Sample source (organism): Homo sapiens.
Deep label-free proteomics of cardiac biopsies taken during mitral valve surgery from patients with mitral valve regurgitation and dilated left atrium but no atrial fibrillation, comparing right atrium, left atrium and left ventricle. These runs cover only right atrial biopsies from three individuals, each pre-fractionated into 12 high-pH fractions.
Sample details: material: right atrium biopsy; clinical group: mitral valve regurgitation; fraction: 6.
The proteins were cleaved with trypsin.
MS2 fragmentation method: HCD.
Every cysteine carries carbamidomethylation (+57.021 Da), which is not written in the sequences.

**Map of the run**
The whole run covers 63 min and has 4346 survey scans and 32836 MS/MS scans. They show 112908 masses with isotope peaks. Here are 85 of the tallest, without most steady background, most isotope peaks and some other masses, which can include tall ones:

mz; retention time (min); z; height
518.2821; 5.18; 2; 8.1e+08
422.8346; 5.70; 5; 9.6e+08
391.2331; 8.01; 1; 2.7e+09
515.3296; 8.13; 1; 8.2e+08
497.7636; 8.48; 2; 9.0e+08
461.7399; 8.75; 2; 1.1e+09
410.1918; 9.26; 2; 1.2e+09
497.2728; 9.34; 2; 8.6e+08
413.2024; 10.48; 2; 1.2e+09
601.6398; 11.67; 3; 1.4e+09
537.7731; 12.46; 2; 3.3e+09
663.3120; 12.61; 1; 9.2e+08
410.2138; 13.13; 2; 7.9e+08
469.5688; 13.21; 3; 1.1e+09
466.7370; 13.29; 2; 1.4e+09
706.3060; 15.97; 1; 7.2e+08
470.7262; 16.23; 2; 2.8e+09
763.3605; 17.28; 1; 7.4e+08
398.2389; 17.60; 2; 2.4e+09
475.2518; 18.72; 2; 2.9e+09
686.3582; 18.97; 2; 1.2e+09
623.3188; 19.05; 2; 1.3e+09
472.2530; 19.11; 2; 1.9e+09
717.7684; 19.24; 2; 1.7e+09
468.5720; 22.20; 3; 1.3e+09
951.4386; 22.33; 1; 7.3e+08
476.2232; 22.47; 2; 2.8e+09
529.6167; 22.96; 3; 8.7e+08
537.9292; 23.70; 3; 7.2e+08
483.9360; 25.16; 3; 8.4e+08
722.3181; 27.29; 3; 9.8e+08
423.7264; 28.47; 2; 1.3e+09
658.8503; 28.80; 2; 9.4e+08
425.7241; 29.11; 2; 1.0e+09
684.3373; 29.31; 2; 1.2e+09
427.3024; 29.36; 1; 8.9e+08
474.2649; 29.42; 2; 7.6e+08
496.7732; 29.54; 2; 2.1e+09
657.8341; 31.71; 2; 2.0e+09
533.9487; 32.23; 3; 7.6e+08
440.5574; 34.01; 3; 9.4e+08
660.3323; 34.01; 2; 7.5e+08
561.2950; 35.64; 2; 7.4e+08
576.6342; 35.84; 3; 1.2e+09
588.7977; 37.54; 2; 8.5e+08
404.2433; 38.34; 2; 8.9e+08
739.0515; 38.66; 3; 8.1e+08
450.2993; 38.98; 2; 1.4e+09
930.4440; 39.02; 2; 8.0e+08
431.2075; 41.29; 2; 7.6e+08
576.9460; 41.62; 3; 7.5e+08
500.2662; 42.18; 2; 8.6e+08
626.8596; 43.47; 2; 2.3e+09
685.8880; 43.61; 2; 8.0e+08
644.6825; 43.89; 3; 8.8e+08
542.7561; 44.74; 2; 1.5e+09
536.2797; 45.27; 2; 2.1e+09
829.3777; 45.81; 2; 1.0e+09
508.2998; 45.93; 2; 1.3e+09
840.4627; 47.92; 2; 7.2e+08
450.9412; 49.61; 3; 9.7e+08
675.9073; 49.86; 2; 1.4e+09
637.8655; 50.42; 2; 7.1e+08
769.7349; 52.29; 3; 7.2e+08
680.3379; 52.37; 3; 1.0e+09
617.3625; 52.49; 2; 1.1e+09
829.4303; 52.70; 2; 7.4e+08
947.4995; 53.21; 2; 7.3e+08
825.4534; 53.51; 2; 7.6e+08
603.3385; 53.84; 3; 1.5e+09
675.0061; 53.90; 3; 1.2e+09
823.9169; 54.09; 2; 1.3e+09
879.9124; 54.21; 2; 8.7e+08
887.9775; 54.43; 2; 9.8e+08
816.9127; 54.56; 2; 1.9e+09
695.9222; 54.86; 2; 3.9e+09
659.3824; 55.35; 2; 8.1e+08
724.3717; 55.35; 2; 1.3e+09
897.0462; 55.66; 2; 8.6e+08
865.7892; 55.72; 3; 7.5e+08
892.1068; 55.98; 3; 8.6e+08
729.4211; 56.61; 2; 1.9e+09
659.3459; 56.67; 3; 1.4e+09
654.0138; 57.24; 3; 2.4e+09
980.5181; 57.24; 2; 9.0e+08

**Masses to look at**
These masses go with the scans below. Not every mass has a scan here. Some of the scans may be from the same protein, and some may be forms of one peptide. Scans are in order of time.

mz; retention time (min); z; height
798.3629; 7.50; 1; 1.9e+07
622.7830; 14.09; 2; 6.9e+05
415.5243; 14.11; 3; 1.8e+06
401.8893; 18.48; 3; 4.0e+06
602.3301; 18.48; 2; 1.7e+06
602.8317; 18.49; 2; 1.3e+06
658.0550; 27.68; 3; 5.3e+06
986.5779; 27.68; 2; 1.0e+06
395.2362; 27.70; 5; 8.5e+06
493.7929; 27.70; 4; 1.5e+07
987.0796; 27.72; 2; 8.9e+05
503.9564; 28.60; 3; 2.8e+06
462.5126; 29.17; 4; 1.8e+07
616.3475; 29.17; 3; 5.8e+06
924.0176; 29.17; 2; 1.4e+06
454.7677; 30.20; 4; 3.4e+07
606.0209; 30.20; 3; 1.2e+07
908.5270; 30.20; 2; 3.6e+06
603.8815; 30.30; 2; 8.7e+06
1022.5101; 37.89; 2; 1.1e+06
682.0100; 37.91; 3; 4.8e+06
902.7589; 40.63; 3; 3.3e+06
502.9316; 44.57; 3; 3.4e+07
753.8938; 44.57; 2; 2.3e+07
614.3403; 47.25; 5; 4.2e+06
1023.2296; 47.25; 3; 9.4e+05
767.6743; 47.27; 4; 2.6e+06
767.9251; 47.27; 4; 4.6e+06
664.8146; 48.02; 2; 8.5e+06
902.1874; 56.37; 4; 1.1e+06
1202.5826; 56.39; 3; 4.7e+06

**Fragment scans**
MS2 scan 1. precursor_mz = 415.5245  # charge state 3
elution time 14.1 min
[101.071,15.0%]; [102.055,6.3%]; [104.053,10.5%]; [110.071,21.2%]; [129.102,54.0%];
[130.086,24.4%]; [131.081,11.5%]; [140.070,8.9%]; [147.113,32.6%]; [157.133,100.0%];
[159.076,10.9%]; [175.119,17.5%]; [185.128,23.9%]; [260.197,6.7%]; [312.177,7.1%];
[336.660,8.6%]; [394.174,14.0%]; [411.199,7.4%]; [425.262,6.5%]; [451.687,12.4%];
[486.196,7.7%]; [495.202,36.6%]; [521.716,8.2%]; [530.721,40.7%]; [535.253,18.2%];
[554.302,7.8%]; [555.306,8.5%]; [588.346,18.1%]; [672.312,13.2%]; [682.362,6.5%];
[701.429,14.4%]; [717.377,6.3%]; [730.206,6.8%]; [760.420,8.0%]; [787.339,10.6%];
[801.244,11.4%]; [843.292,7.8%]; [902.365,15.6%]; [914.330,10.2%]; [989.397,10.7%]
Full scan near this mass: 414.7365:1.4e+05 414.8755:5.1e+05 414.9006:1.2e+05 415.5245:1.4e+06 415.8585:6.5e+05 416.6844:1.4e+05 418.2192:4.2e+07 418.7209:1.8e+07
Peptide candidates:
#1 ALASDDHCN(deam)LK - near certain
From: Myomesin-1 (MYOM1, P52179)
Peak identities:
110.071 → immonium H
129.102 → y1-H2O
130.086 → y1-NH3
131.081 → internal AS-CO
147.113 → y1
157.133 → a2
159.076 → internal AS
185.128 → b2
260.197 → y2
336.660 → y5^2
394.174 → y6^2
451.687 → y7^2
486.196 → y8-H2O^2
495.202 → y8^2
521.716 → y9-H2O^2
530.721 → y9^2
535.253 → y4
672.312 → y5
787.339 → y6
902.365 → y7
989.397 → y8

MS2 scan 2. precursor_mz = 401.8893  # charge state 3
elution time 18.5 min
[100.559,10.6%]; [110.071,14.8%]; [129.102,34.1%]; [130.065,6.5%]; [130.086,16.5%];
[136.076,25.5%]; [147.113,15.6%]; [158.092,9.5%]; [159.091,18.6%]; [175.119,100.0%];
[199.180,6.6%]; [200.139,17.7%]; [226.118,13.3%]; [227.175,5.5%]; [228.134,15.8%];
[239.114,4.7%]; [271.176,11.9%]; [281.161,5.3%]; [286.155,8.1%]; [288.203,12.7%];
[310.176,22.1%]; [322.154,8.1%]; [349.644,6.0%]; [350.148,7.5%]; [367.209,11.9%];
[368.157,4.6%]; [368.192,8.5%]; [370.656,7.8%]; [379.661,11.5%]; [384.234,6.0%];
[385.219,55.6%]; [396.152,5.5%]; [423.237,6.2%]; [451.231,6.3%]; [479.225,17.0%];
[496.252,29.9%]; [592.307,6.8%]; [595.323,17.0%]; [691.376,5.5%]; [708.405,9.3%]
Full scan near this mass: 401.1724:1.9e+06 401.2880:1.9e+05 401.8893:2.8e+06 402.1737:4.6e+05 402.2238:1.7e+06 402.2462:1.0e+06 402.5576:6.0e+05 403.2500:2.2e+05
Peptide candidates:
#1 KETHIVWYK - near certain
From: Myomesin-1 (MYOM1, P52179)
Peak identities:
110.071 → immonium H
129.102 → y1-H2O
130.086 → y1-NH3
136.076 → immonium Y
147.113 → y1
159.091 → immonium W
310.176 → y2
350.148 → internal ETH-H2O
368.157 → internal ETH
423.237 → y6^2
479.225 → b4-NH3
496.252 → b4
592.307 → b5-NH3
595.323 → y4
691.376 → b6-NH3
708.405 → b6

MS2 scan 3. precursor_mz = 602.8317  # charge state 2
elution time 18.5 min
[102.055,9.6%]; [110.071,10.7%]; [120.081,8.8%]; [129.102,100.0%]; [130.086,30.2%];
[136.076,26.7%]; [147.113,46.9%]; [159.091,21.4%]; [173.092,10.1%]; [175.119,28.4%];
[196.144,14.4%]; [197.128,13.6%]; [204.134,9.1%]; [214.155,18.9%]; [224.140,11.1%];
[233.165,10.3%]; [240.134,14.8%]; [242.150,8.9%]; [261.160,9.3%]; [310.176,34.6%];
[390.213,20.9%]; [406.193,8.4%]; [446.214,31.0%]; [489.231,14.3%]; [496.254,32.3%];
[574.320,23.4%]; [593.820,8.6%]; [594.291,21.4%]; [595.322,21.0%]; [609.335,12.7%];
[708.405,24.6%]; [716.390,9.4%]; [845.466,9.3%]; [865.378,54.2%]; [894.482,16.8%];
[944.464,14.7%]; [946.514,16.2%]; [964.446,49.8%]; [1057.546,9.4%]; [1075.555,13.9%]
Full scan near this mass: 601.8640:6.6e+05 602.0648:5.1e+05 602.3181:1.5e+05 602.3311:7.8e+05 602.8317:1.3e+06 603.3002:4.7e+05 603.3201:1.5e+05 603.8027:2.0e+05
Peptide candidates:
#1 KETHIVWYK with an M+1 precursor - near certain
From: Myomesin-1 (MYOM1, P52179)
Peak identities:
102.055 → immonium E
110.071 → immonium H
129.102 → y1-H2O
130.086 → y1-NH3
136.076 → immonium Y
147.113 → y1
159.091 → immonium W
240.134 → b2-H2O
310.176 → y2
496.254 → b4
593.820 → parent-NH3^2
595.322 → y4
609.335 → b5
708.405 → b6
845.466 → y6
894.482 → b7
946.514 → y7
1057.546 → b8
1075.555 → y8

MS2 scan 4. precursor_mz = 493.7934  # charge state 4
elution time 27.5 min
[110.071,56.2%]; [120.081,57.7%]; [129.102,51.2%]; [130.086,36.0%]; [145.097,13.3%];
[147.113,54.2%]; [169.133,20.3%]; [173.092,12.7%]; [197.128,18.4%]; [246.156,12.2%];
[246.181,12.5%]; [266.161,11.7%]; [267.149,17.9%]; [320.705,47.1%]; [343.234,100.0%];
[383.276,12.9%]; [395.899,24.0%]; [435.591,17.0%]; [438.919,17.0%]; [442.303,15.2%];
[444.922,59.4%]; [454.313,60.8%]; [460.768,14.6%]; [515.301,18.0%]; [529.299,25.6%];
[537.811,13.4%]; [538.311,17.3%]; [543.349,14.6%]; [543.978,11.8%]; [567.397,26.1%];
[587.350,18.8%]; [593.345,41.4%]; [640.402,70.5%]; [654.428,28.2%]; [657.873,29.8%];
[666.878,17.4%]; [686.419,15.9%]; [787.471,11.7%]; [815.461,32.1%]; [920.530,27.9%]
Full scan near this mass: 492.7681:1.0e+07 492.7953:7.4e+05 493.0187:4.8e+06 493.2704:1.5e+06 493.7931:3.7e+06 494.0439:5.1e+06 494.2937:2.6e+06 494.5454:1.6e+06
Peptide candidates:
#1 RLLALSHEHKFPTVPVK - near certain
From: Myomesin-1 (MYOM1, P52179)
Peak identities:
110.071 → immonium H
120.081 → immonium F
129.102 → y1-H2O
130.086 → y1-NH3
147.113 → y1
169.133 → internal VP-CO
197.128 → internal VP
246.181 → y2
266.161 → internal HK
320.705 → y6^2
343.234 → y3
383.276 → b3
395.899 → b10^3
442.303 → y4
444.922 → b11^3
454.313 → b4
460.768 → b8^2
529.299 → b9^2
543.349 → y5
543.978 → b14^3
567.397 → b5
593.345 → b10^2
640.402 → y6
654.428 → b6
657.873 → b11-H2O^2
666.878 → b11^2
787.471 → y7
815.461 → b14^2
920.530 → b8

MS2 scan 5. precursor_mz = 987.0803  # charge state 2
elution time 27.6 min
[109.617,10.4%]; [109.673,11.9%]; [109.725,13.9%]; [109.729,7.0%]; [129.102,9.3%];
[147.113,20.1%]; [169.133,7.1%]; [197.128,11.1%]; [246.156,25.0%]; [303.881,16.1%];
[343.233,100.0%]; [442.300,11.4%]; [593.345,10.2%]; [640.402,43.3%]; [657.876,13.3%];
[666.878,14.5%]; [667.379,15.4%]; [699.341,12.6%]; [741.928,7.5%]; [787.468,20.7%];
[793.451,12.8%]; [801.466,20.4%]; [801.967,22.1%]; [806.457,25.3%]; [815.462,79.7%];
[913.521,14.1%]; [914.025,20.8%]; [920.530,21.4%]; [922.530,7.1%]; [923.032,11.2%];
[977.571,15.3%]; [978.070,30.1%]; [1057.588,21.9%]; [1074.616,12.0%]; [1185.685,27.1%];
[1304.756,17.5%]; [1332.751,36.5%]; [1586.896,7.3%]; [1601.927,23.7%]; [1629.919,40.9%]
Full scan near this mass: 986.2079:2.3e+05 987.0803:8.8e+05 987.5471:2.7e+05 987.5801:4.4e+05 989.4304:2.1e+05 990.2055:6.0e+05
Peptide candidates:
#1 RLLALSHEHKFPTVPVK with an M+1 precursor - very likely
From: Myomesin-1 (MYOM1, P52179)
Peak identities:
129.102 → y1-H2O
147.113 → y1
169.133 → internal VP-CO
197.128 → internal VP
343.233 → y3
442.300 → y4
593.345 → b10^2
640.402 → y6
657.876 → b11-H2O^2
666.878 → b11^2
667.379 → b11^2 13C
787.468 → y7
806.457 → b14-H2O^2
815.462 → b14^2
913.521 → b16^2
914.025 → b16^2 13C
920.530 → b8
977.571 → parent-H2O^2
978.070 → parent-NH3^2
1057.588 → b9
1185.685 → b10
1304.756 → a11
1332.751 → b11
1601.927 → a14
1629.919 → b14

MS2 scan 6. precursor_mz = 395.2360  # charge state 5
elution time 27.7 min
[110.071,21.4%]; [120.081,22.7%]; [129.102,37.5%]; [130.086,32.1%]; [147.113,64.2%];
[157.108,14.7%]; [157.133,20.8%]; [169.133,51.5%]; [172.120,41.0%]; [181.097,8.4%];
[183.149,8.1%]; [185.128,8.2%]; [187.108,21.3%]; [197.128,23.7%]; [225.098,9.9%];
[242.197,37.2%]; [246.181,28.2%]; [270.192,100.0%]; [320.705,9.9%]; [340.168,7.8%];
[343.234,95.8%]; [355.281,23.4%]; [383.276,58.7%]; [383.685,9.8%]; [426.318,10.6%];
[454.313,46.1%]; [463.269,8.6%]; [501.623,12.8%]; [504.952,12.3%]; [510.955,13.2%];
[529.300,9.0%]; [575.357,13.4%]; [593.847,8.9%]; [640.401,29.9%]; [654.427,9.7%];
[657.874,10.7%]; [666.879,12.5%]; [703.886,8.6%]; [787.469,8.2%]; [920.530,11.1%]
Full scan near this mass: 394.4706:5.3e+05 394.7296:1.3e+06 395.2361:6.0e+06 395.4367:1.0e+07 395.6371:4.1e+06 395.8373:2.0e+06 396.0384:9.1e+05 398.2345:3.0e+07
The same neutral mass as scan 4, in a different charge state and at about the same time. Shared peaks include that scan's b9^2, b11^2, y1, y2, y3, y6, y6^2 and y7.
Peptide candidates:
#1 RLLALSHEHKFPTVPVK - near certain
From: Myomesin-1 (MYOM1, P52179)
Peak identities:
110.071 → immonium H
120.081 → immonium F
129.102 → y1-H2O
130.086 → y1-NH3
147.113 → y1
157.133 → internal LA-CO
169.133 → internal VP-CO
172.120 → y3^2
185.128 → internal LA
197.128 → internal VP
225.098 → internal SH
242.197 → a2
246.181 → y2
270.192 → b2
320.705 → y6^2
343.234 → y3
355.281 → a3
383.276 → b3
426.318 → a4
454.313 → b4
510.955 → b13^3
529.300 → b9^2
640.401 → y6
654.427 → b6
657.874 → b11-H2O^2
666.879 → b11^2
787.469 → y7
920.530 → b8

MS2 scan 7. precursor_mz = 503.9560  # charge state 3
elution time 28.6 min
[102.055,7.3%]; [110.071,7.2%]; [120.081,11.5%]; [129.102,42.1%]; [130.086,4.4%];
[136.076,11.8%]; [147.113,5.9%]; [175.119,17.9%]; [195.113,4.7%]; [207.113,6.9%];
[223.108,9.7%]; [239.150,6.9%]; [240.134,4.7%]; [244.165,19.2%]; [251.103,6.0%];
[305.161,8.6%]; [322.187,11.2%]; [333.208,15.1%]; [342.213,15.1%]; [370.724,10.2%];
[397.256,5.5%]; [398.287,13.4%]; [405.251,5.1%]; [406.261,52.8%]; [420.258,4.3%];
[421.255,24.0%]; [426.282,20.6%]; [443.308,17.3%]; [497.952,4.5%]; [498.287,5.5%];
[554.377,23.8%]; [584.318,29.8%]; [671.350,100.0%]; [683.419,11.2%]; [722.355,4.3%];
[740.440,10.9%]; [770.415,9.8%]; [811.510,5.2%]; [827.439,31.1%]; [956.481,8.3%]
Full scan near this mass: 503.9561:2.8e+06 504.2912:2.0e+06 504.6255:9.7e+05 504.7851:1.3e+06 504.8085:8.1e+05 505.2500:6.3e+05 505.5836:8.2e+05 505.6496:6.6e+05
Peptide candidates:
#1 VRGLKEGVSYVFR - near certain
From: Myomesin-1 (MYOM1, P52179)
Peak identities:
102.055 → immonium E
120.081 → b2-NH3^2
136.076 → immonium Y
175.119 → y1
223.108 → internal SY-CO
239.150 → b2-NH3
251.103 → internal SY
305.161 → y2-NH3
322.187 → y2
333.208 → b6-H2O^2
342.213 → b6^2
370.724 → b7^2
398.287 → a4
420.258 → b8^2
421.255 → y3
426.282 → b4
497.952 → parent-H2O^3
498.287 → parent-H2O^3 13C
554.377 → b5
584.318 → y4
671.350 → y5
683.419 → b6
740.440 → b7
770.415 → y6
827.439 → y7
956.481 → y8

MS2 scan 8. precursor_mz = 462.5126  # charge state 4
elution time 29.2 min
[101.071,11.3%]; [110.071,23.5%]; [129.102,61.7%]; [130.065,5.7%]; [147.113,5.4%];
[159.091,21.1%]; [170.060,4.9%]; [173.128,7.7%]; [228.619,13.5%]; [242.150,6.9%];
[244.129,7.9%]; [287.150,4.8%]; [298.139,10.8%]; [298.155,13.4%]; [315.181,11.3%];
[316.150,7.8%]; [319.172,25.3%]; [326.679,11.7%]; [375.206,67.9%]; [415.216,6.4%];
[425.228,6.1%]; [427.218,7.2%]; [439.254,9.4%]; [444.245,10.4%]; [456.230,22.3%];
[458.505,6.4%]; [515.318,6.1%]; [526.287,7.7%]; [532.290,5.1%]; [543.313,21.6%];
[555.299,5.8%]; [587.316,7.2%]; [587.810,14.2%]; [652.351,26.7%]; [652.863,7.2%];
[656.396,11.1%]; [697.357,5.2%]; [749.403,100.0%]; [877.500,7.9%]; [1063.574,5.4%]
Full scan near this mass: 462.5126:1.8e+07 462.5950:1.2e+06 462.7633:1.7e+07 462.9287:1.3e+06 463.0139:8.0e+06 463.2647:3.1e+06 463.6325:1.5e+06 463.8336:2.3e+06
Peptide candidates:
#1 KDSLVLQWKPPVHSGR - near certain
From: Myomesin-1 (MYOM1, P52179)
Peak identities:
101.071 → immonium Q
110.071 → immonium H
159.091 → immonium W
228.619 → y4^2
242.150 → internal LQ
244.129 → b2
298.139 → internal DSL-H2O
315.181 → internal WK
316.150 → internal DSL
319.172 → y3
326.679 → y6^2
375.206 → y7^2
415.216 → internal DSLV
427.218 → b4-NH3
439.254 → y8^2
444.245 → b4
456.230 → y4
515.318 → a5
526.287 → b5-NH3
532.290 → y9^2
543.313 → b5
555.299 → y5
587.316 → y10-H2O^2
587.810 → y10-NH3^2
652.351 → y6
652.863 → y11^2
656.396 → b6
749.403 → y7
877.500 → y8
1063.574 → y9

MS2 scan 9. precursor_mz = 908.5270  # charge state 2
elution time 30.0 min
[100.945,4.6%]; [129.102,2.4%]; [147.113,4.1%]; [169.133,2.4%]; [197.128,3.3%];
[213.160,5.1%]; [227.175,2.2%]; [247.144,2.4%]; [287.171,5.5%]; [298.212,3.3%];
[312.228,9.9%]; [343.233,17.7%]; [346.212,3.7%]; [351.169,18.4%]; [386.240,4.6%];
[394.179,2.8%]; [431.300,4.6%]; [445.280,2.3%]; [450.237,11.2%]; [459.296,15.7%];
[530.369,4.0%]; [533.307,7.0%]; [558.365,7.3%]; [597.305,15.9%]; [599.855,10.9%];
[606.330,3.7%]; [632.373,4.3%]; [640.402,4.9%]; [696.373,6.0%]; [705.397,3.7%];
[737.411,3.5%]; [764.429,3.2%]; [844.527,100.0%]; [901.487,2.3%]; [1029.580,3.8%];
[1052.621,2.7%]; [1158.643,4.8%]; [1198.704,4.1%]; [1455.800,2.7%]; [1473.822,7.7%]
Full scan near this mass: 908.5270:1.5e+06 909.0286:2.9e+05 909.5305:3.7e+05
Compared with scan 6, the neutral mass is about 156.10 Da lighter. Shared peaks include scan 6's y1, y3 and y6. Moved by the same mass: scan 6's b3 to 227.175 (b2 here), b4 to 298.212 (b3 here), b8 to 764.429 (b7 here).
Peptide candidates:
#1 LLALSHEHKFPTVPVK - near certain
From: Myomesin-1 (MYOM1, P52179)
Peak identities:
129.102 → y1-H2O
147.113 → y1
227.175 → b2
298.212 → b3
343.233 → y3
640.402 → y6
737.411 → b13^2
764.429 → b7
901.487 → b8
1029.580 → b9
1052.621 → y9
1158.643 → b10-H2O
1455.800 → b13-H2O
1473.822 → b13

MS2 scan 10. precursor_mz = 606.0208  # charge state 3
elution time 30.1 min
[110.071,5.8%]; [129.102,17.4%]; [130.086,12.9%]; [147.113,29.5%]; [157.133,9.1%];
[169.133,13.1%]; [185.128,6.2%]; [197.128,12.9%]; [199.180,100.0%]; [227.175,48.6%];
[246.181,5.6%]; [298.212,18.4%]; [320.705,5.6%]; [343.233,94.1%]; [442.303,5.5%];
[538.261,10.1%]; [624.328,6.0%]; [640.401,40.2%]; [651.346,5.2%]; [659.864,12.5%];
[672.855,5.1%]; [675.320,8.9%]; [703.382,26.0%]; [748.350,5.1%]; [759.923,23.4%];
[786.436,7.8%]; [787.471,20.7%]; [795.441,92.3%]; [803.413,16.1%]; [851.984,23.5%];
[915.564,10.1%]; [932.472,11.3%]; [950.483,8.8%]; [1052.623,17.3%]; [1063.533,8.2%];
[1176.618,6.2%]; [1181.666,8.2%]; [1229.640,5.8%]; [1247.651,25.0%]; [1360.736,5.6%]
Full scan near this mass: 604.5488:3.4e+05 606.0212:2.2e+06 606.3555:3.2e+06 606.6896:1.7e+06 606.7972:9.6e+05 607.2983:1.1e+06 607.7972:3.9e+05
Same neutral mass as scan 9, in a different charge state and at about the same time. Recurring here: scan 9's b2, b3, y1, y3, y6 and y9.
Peptide candidates:
#1 LLALSHEHKFPTVPVK - near certain
From: Myomesin-1 (MYOM1, P52179)
Peak identities:
110.071 → immonium H
129.102 → y1-H2O
130.086 → y1-NH3
147.113 → y1
157.133 → internal LA-CO
169.133 → internal VP-CO
185.128 → internal LA
197.128 → internal VP
199.180 → a2
227.175 → b2
246.181 → y2
298.212 → b3
320.705 → y6^2
343.233 → y3
442.303 → y4
640.401 → y6
659.864 → y11^2
703.382 → y12^2
759.923 → y13^2
786.436 → y14-H2O^2
787.471 → y7
795.441 → y14^2
851.984 → y15^2
915.564 → y8
1052.623 → y9
1181.666 → y10

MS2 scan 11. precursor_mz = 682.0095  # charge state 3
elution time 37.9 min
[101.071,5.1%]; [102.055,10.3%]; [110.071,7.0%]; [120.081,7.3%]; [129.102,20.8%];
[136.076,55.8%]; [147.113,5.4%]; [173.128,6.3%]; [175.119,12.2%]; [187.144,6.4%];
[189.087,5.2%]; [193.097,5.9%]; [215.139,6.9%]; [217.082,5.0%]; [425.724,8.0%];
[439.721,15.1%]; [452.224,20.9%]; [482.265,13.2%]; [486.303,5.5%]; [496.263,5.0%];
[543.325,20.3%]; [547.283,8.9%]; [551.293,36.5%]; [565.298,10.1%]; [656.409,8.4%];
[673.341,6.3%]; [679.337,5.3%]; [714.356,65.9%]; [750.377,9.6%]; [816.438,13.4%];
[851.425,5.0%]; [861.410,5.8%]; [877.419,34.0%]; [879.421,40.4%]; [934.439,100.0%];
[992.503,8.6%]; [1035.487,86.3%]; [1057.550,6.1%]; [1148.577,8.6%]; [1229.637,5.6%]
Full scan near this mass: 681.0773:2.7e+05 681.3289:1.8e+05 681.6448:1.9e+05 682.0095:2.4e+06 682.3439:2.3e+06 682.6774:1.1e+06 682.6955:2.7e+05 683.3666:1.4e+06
Peptide candidates:
#1 QPDKIGGAEITGYYVNYR - very likely
From: Myomesin-1 (MYOM1, P52179)
Peak identities:
101.071 → a1
102.055 → immonium E
136.076 → immonium Y
175.119 → y1
187.144 → internal IT-CO
215.139 → internal IT
439.721 → b9-H2O^2
452.224 → y3
496.263 → b10-H2O^2
547.283 → b11-NH3^2
551.293 → y4
565.298 → b5-NH3
679.337 → b7-NH3
714.356 → y5
750.377 → b8-NH3
877.419 → y6
879.421 → b9-NH3
934.439 → y7
992.503 → b10-NH3
1035.487 → y8
1148.577 → y9

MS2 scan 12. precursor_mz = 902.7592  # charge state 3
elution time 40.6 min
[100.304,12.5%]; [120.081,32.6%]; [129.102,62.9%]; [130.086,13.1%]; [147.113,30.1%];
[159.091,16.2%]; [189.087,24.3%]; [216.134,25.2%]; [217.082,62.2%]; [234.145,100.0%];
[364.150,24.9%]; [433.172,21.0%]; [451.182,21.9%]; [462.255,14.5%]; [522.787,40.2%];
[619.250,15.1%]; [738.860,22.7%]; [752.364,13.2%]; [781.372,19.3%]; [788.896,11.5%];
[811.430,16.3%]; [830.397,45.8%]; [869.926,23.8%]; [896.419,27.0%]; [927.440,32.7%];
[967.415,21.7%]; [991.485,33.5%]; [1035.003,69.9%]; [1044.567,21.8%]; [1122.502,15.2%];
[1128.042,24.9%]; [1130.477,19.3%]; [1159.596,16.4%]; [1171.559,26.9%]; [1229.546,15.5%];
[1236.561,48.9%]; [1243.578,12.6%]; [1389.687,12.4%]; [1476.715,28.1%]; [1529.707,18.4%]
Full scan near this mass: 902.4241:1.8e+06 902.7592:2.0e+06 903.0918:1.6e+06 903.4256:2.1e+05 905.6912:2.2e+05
Peptide candidates:
#1 SEFSWSKDYVSTEDSPRLEVESK with an M+1 precursor - near certain
From: Myomesin-1 (MYOM1, P52179)
Peak identities:
120.081 → immonium F
129.102 → y1-H2O
130.086 → y1-NH3
147.113 → y1
159.091 → immonium W
189.087 → a2
216.134 → y2-H2O
217.082 → b2
234.145 → y2
364.150 → b3
433.172 → b4-H2O
451.182 → b4
462.255 → y4
522.787 → y9^2
619.250 → b5-H2O
738.860 → y13^2
781.372 → y20^3
830.397 → y21^3
869.926 → y15^2
896.419 → parent-H2O^3
927.440 → y16^2
967.415 → b8
991.485 → y17^2
1035.003 → y18^2
1044.567 → y9
1122.502 → b19^2
1128.042 → y19^2
1130.477 → b9
1159.596 → y10
1171.559 → y20^2
1229.546 → b10
1236.561 → b21^2
1389.687 → y12
1476.715 → y13

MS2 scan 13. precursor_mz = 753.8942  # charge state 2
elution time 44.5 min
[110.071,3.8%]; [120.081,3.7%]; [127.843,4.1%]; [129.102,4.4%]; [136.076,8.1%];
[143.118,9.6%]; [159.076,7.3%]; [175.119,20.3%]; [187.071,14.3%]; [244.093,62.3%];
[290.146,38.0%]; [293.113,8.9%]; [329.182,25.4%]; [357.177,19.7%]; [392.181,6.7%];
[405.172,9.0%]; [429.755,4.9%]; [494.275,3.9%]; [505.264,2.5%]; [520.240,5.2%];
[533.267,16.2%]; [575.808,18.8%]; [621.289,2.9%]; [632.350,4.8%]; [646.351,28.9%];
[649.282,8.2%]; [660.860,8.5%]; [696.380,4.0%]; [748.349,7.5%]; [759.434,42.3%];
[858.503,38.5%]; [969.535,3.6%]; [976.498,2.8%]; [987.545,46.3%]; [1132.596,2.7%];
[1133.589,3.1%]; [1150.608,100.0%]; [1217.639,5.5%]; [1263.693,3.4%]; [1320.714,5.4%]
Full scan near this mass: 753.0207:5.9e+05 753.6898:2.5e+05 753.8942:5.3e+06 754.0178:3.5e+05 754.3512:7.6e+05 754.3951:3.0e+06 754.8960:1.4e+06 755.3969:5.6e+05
Peptide candidates:
#1 DAGIYEVILKDDR - near certain
From: Myomesin-1 (MYOM1, P52179)
Peak identities:
136.076 → immonium Y
159.076 → a2
175.119 → y1
187.071 → b2
244.093 → b3
290.146 → y2
293.113 → internal YE
329.182 → a4
357.177 → b4
392.181 → internal YEV
405.172 → y3
429.755 → y7^2
494.275 → y8^2
505.264 → internal IYEV
520.240 → b5
533.267 → y4
575.808 → y9^2
621.289 → a6
632.350 → y10^2
646.351 → y5
649.282 → b6
660.860 → y11^2
696.380 → y12^2
748.349 → b7
759.434 → y6
858.503 → y7
969.535 → y8-H2O
987.545 → y8
1132.596 → y9-H2O
1133.589 → y9-NH3
1150.608 → y9
1217.639 → b11
1263.693 → y10
1320.714 → y11

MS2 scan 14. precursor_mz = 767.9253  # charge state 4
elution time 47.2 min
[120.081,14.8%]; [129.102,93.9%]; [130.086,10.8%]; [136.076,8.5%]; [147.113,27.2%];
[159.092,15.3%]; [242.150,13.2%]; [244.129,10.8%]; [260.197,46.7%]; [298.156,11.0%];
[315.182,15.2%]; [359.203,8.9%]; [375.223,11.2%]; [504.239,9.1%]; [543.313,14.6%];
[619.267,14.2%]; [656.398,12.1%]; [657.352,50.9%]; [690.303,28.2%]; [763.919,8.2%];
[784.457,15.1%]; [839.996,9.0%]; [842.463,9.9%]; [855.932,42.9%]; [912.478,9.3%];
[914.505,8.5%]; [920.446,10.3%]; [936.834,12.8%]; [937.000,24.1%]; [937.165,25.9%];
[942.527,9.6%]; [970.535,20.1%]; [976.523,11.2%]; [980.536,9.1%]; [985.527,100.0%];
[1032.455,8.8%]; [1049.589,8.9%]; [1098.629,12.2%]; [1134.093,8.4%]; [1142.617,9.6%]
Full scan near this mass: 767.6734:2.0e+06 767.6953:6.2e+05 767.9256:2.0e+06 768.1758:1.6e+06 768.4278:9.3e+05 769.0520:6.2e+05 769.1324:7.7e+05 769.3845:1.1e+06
Peptide candidates:
#1 KDSLVLQWKPPVHSGRTPVTGYFVDLK with an M+1 precursor - very likely
From: Myomesin-1 (MYOM1, P52179)
Peak identities:
120.081 → immonium F
129.102 → y1-H2O
130.086 → y1-NH3
136.076 → immonium Y
147.113 → y1
159.092 → immonium W
242.150 → internal LQ
244.129 → b2
260.197 → y2
315.182 → internal WK
375.223 → y3
543.313 → b5
656.398 → b6
657.352 → y18^3
784.457 → b7
842.463 → y22^3
936.834 → b25^3
937.000 → y17^2
937.165 → b25^3 13C
970.535 → b8
976.523 → y18-H2O^2
980.536 → y26^3
985.527 → y18^2
1098.629 → b9
1134.093 → y20-NH3^2

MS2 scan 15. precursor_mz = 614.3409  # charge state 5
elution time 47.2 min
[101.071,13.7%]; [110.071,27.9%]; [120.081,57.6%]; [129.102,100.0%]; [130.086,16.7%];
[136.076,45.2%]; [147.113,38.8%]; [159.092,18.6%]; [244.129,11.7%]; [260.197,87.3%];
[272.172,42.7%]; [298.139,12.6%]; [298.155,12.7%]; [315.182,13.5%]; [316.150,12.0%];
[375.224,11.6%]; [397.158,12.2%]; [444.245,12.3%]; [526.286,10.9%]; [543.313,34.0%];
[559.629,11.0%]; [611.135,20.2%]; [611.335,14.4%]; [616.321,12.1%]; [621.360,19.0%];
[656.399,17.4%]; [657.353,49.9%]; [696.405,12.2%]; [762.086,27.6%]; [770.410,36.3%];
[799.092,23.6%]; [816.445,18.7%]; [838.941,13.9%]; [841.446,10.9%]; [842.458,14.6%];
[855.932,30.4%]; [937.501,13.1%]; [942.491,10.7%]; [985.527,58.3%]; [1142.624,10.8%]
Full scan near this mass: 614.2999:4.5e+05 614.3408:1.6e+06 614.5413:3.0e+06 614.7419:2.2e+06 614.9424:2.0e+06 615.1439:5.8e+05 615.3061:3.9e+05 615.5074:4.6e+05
Relative to scan 8, the neutral mass is about 1220.65 Da heavier. Shared peaks include scan 8's b2, b4, b5 and b6. Moved by the same mass, divided by the ion's charge: that scan's y4^2 to 838.941 (y15^2 here), y7^2 to 985.527 (y18^2 here).
Peptide candidates:
#1 KDSLVLQWKPPVHSGRTPVTGYFVDLK - near certain
From: Myomesin-1 (MYOM1, P52179)
Peak identities:
101.071 → immonium Q
110.071 → immonium H
120.081 → immonium F
129.102 → y1-H2O
130.086 → y1-NH3
136.076 → immonium Y
147.113 → y1
159.092 → immonium W
244.129 → b2
260.197 → y2
298.139 → internal DSL-H2O
315.182 → internal WK
316.150 → internal DSL
375.224 → y3
444.245 → b4
526.286 → b5-NH3
543.313 → b5
559.629 → y15^3
611.335 → y11-H2O^2
621.360 → y5
656.399 → b6
657.353 → y18^3
696.405 → b12^2
762.086 → b21^3
770.410 → y14^2
816.445 → b22^3
838.941 → y15^2
841.446 → y7
842.458 → y22^3
942.491 → y8
985.527 → y18^2
1142.624 → b21^2

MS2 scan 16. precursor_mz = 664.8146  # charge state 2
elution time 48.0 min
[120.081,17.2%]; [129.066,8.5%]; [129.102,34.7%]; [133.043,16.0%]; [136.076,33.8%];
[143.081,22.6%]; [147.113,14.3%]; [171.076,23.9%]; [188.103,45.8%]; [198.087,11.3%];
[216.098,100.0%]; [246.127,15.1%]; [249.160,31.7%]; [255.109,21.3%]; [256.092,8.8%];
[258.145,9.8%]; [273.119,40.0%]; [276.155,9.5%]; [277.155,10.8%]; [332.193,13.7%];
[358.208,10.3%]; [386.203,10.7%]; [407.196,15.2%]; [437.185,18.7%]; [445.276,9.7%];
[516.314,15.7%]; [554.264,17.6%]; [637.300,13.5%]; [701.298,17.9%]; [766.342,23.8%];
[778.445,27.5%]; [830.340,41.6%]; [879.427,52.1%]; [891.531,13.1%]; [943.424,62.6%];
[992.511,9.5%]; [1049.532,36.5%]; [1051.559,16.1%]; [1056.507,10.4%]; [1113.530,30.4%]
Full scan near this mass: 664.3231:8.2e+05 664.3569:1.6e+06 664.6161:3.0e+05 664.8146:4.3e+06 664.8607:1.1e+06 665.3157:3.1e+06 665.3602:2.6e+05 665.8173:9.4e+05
Peptide candidates:
#1 NTGIIEM(ox)FMEK - near certain
From: Myomesin-1 (MYOM1, P52179)
Peak identities:
120.081 → immonium F
129.102 → y1-H2O
147.113 → y1
188.103 → a2
198.087 → b2-H2O
216.098 → b2
255.109 → b3-H2O
256.092 → b3-NH3
258.145 → y2-H2O
273.119 → b3
276.155 → y2
358.208 → a4
386.203 → b4
407.196 → y3
554.264 → y4
637.300 → y5-CH4SO
701.298 → y5
766.342 → y6-CH4SO
830.340 → y6
879.427 → y7-CH4SO
943.424 → y7
992.511 → y8-CH4SO
1049.532 → y9-CH4SO
1056.507 → y8
1113.530 → y9
Probable co-eluting peptide: LYCIYVAIGQK, 2+, precursor 664.36. Ions: b2 277.155, y3 332.193, b3 437.185, y4 445.276, y5 516.314, y7 778.445, y8 891.531, y9 1051.559

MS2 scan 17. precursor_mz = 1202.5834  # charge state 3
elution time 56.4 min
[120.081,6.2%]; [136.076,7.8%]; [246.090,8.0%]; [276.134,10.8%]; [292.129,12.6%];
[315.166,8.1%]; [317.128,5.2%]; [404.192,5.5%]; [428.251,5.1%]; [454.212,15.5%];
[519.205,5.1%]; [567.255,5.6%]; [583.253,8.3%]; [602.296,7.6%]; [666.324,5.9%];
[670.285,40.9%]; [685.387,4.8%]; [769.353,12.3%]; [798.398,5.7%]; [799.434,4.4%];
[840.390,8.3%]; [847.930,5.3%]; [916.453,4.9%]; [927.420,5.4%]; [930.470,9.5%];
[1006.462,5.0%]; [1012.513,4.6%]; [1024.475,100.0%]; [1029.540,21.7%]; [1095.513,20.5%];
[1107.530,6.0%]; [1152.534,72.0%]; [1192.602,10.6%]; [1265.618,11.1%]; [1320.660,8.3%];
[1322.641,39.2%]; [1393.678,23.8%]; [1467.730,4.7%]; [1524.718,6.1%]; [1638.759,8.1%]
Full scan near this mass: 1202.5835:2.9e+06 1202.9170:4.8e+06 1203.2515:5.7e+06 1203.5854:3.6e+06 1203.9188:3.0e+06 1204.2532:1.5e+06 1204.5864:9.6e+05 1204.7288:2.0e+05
Peptide candidates:
#1 ISNLKENMVYQFQVAAMNMAGLGAPSAVSECFK - near certain
From: Myomesin-1 (MYOM1, P52179)
Peak identities:
120.081 → immonium F
136.076 → immonium Y
246.090 → internal NM
276.134 → internal QF
292.129 → y4^2
315.166 → b3
317.128 → internal AMN
404.192 → internal QFQ
428.251 → b4
454.212 → y3
567.255 → internal YQFQ
583.253 → y4
670.285 → y5
685.387 → b6
769.353 → y6
798.398 → b13^2
799.434 → b7
840.390 → y7
847.930 → b14^2
927.420 → y8
930.470 → b8
1006.462 → y9-H2O
1012.513 → b9-NH3
1024.475 → y9
1029.540 → b9
1095.513 → y10
1152.534 → y11
1192.602 → b10
1265.618 → y12
1320.660 → b11
1322.641 → y13
1393.678 → y14
1467.730 → b12
1524.718 → y15
1638.759 → y16

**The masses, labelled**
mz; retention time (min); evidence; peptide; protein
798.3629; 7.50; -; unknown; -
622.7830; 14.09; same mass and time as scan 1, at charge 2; ALASDDHCN(deam)LK; MYOM1
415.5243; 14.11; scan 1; ALASDDHCN(deam)LK; MYOM1
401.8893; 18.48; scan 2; KETHIVWYK; MYOM1
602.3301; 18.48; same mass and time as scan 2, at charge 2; KETHIVWYK; MYOM1
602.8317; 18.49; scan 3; KETHIVWYK with an M+1 precursor; MYOM1
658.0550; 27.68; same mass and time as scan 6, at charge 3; RLLALSHEHKFPTVPVK; MYOM1
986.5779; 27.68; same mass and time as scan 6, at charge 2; RLLALSHEHKFPTVPVK; MYOM1
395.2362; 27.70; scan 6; RLLALSHEHKFPTVPVK; MYOM1
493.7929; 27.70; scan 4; RLLALSHEHKFPTVPVK; MYOM1
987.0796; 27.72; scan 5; RLLALSHEHKFPTVPVK with an M+1 precursor; MYOM1
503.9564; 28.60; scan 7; VRGLKEGVSYVFR; MYOM1
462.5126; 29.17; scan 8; KDSLVLQWKPPVHSGR; MYOM1
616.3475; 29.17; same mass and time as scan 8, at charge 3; KDSLVLQWKPPVHSGR; MYOM1
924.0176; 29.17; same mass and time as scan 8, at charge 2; KDSLVLQWKPPVHSGR; MYOM1
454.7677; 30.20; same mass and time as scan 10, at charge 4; LLALSHEHKFPTVPVK; MYOM1
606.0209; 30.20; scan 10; LLALSHEHKFPTVPVK; MYOM1
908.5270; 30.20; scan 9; LLALSHEHKFPTVPVK; MYOM1
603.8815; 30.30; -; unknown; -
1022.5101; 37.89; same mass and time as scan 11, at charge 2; QPDKIGGAEITGYYVNYR; MYOM1
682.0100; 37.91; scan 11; QPDKIGGAEITGYYVNYR; MYOM1
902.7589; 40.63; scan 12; SEFSWSKDYVSTEDSPRLEVESK with an M+1 precursor; MYOM1
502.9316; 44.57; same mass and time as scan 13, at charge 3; DAGIYEVILKDDR; MYOM1
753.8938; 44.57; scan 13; DAGIYEVILKDDR; MYOM1
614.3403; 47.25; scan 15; KDSLVLQWKPPVHSGRTPVTGYFVDLK; MYOM1
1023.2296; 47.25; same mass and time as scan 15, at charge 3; KDSLVLQWKPPVHSGRTPVTGYFVDLK; MYOM1
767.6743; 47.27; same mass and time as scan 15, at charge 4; KDSLVLQWKPPVHSGRTPVTGYFVDLK; MYOM1
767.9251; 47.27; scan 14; KDSLVLQWKPPVHSGRTPVTGYFVDLK with an M+1 precursor; MYOM1
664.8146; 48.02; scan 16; NTGIIEM(ox)FMEK; MYOM1
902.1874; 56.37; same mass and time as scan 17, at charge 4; ISNLKENMVYQFQVAAMNMAGLGAPSAVSECFK; MYOM1
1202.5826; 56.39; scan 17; ISNLKENMVYQFQVAAMNMAGLGAPSAVSECFK; MYOM1

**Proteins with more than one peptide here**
- Scans 1, 2, 3, 4, 5, 6, 7, 8, 9, 10, 11, 12, 13, 14, 15, 16 and 17: 12 peptides of Myomesin-1 (MYOM1, P52179). These scans cover residues 956-973, 998-1030, 1052-1078, 1102-1114, 1167-1189, 1231-1247, 1297-1307, 1385-1393, 1422-1434 and 1612-1622 of its 1685 residues.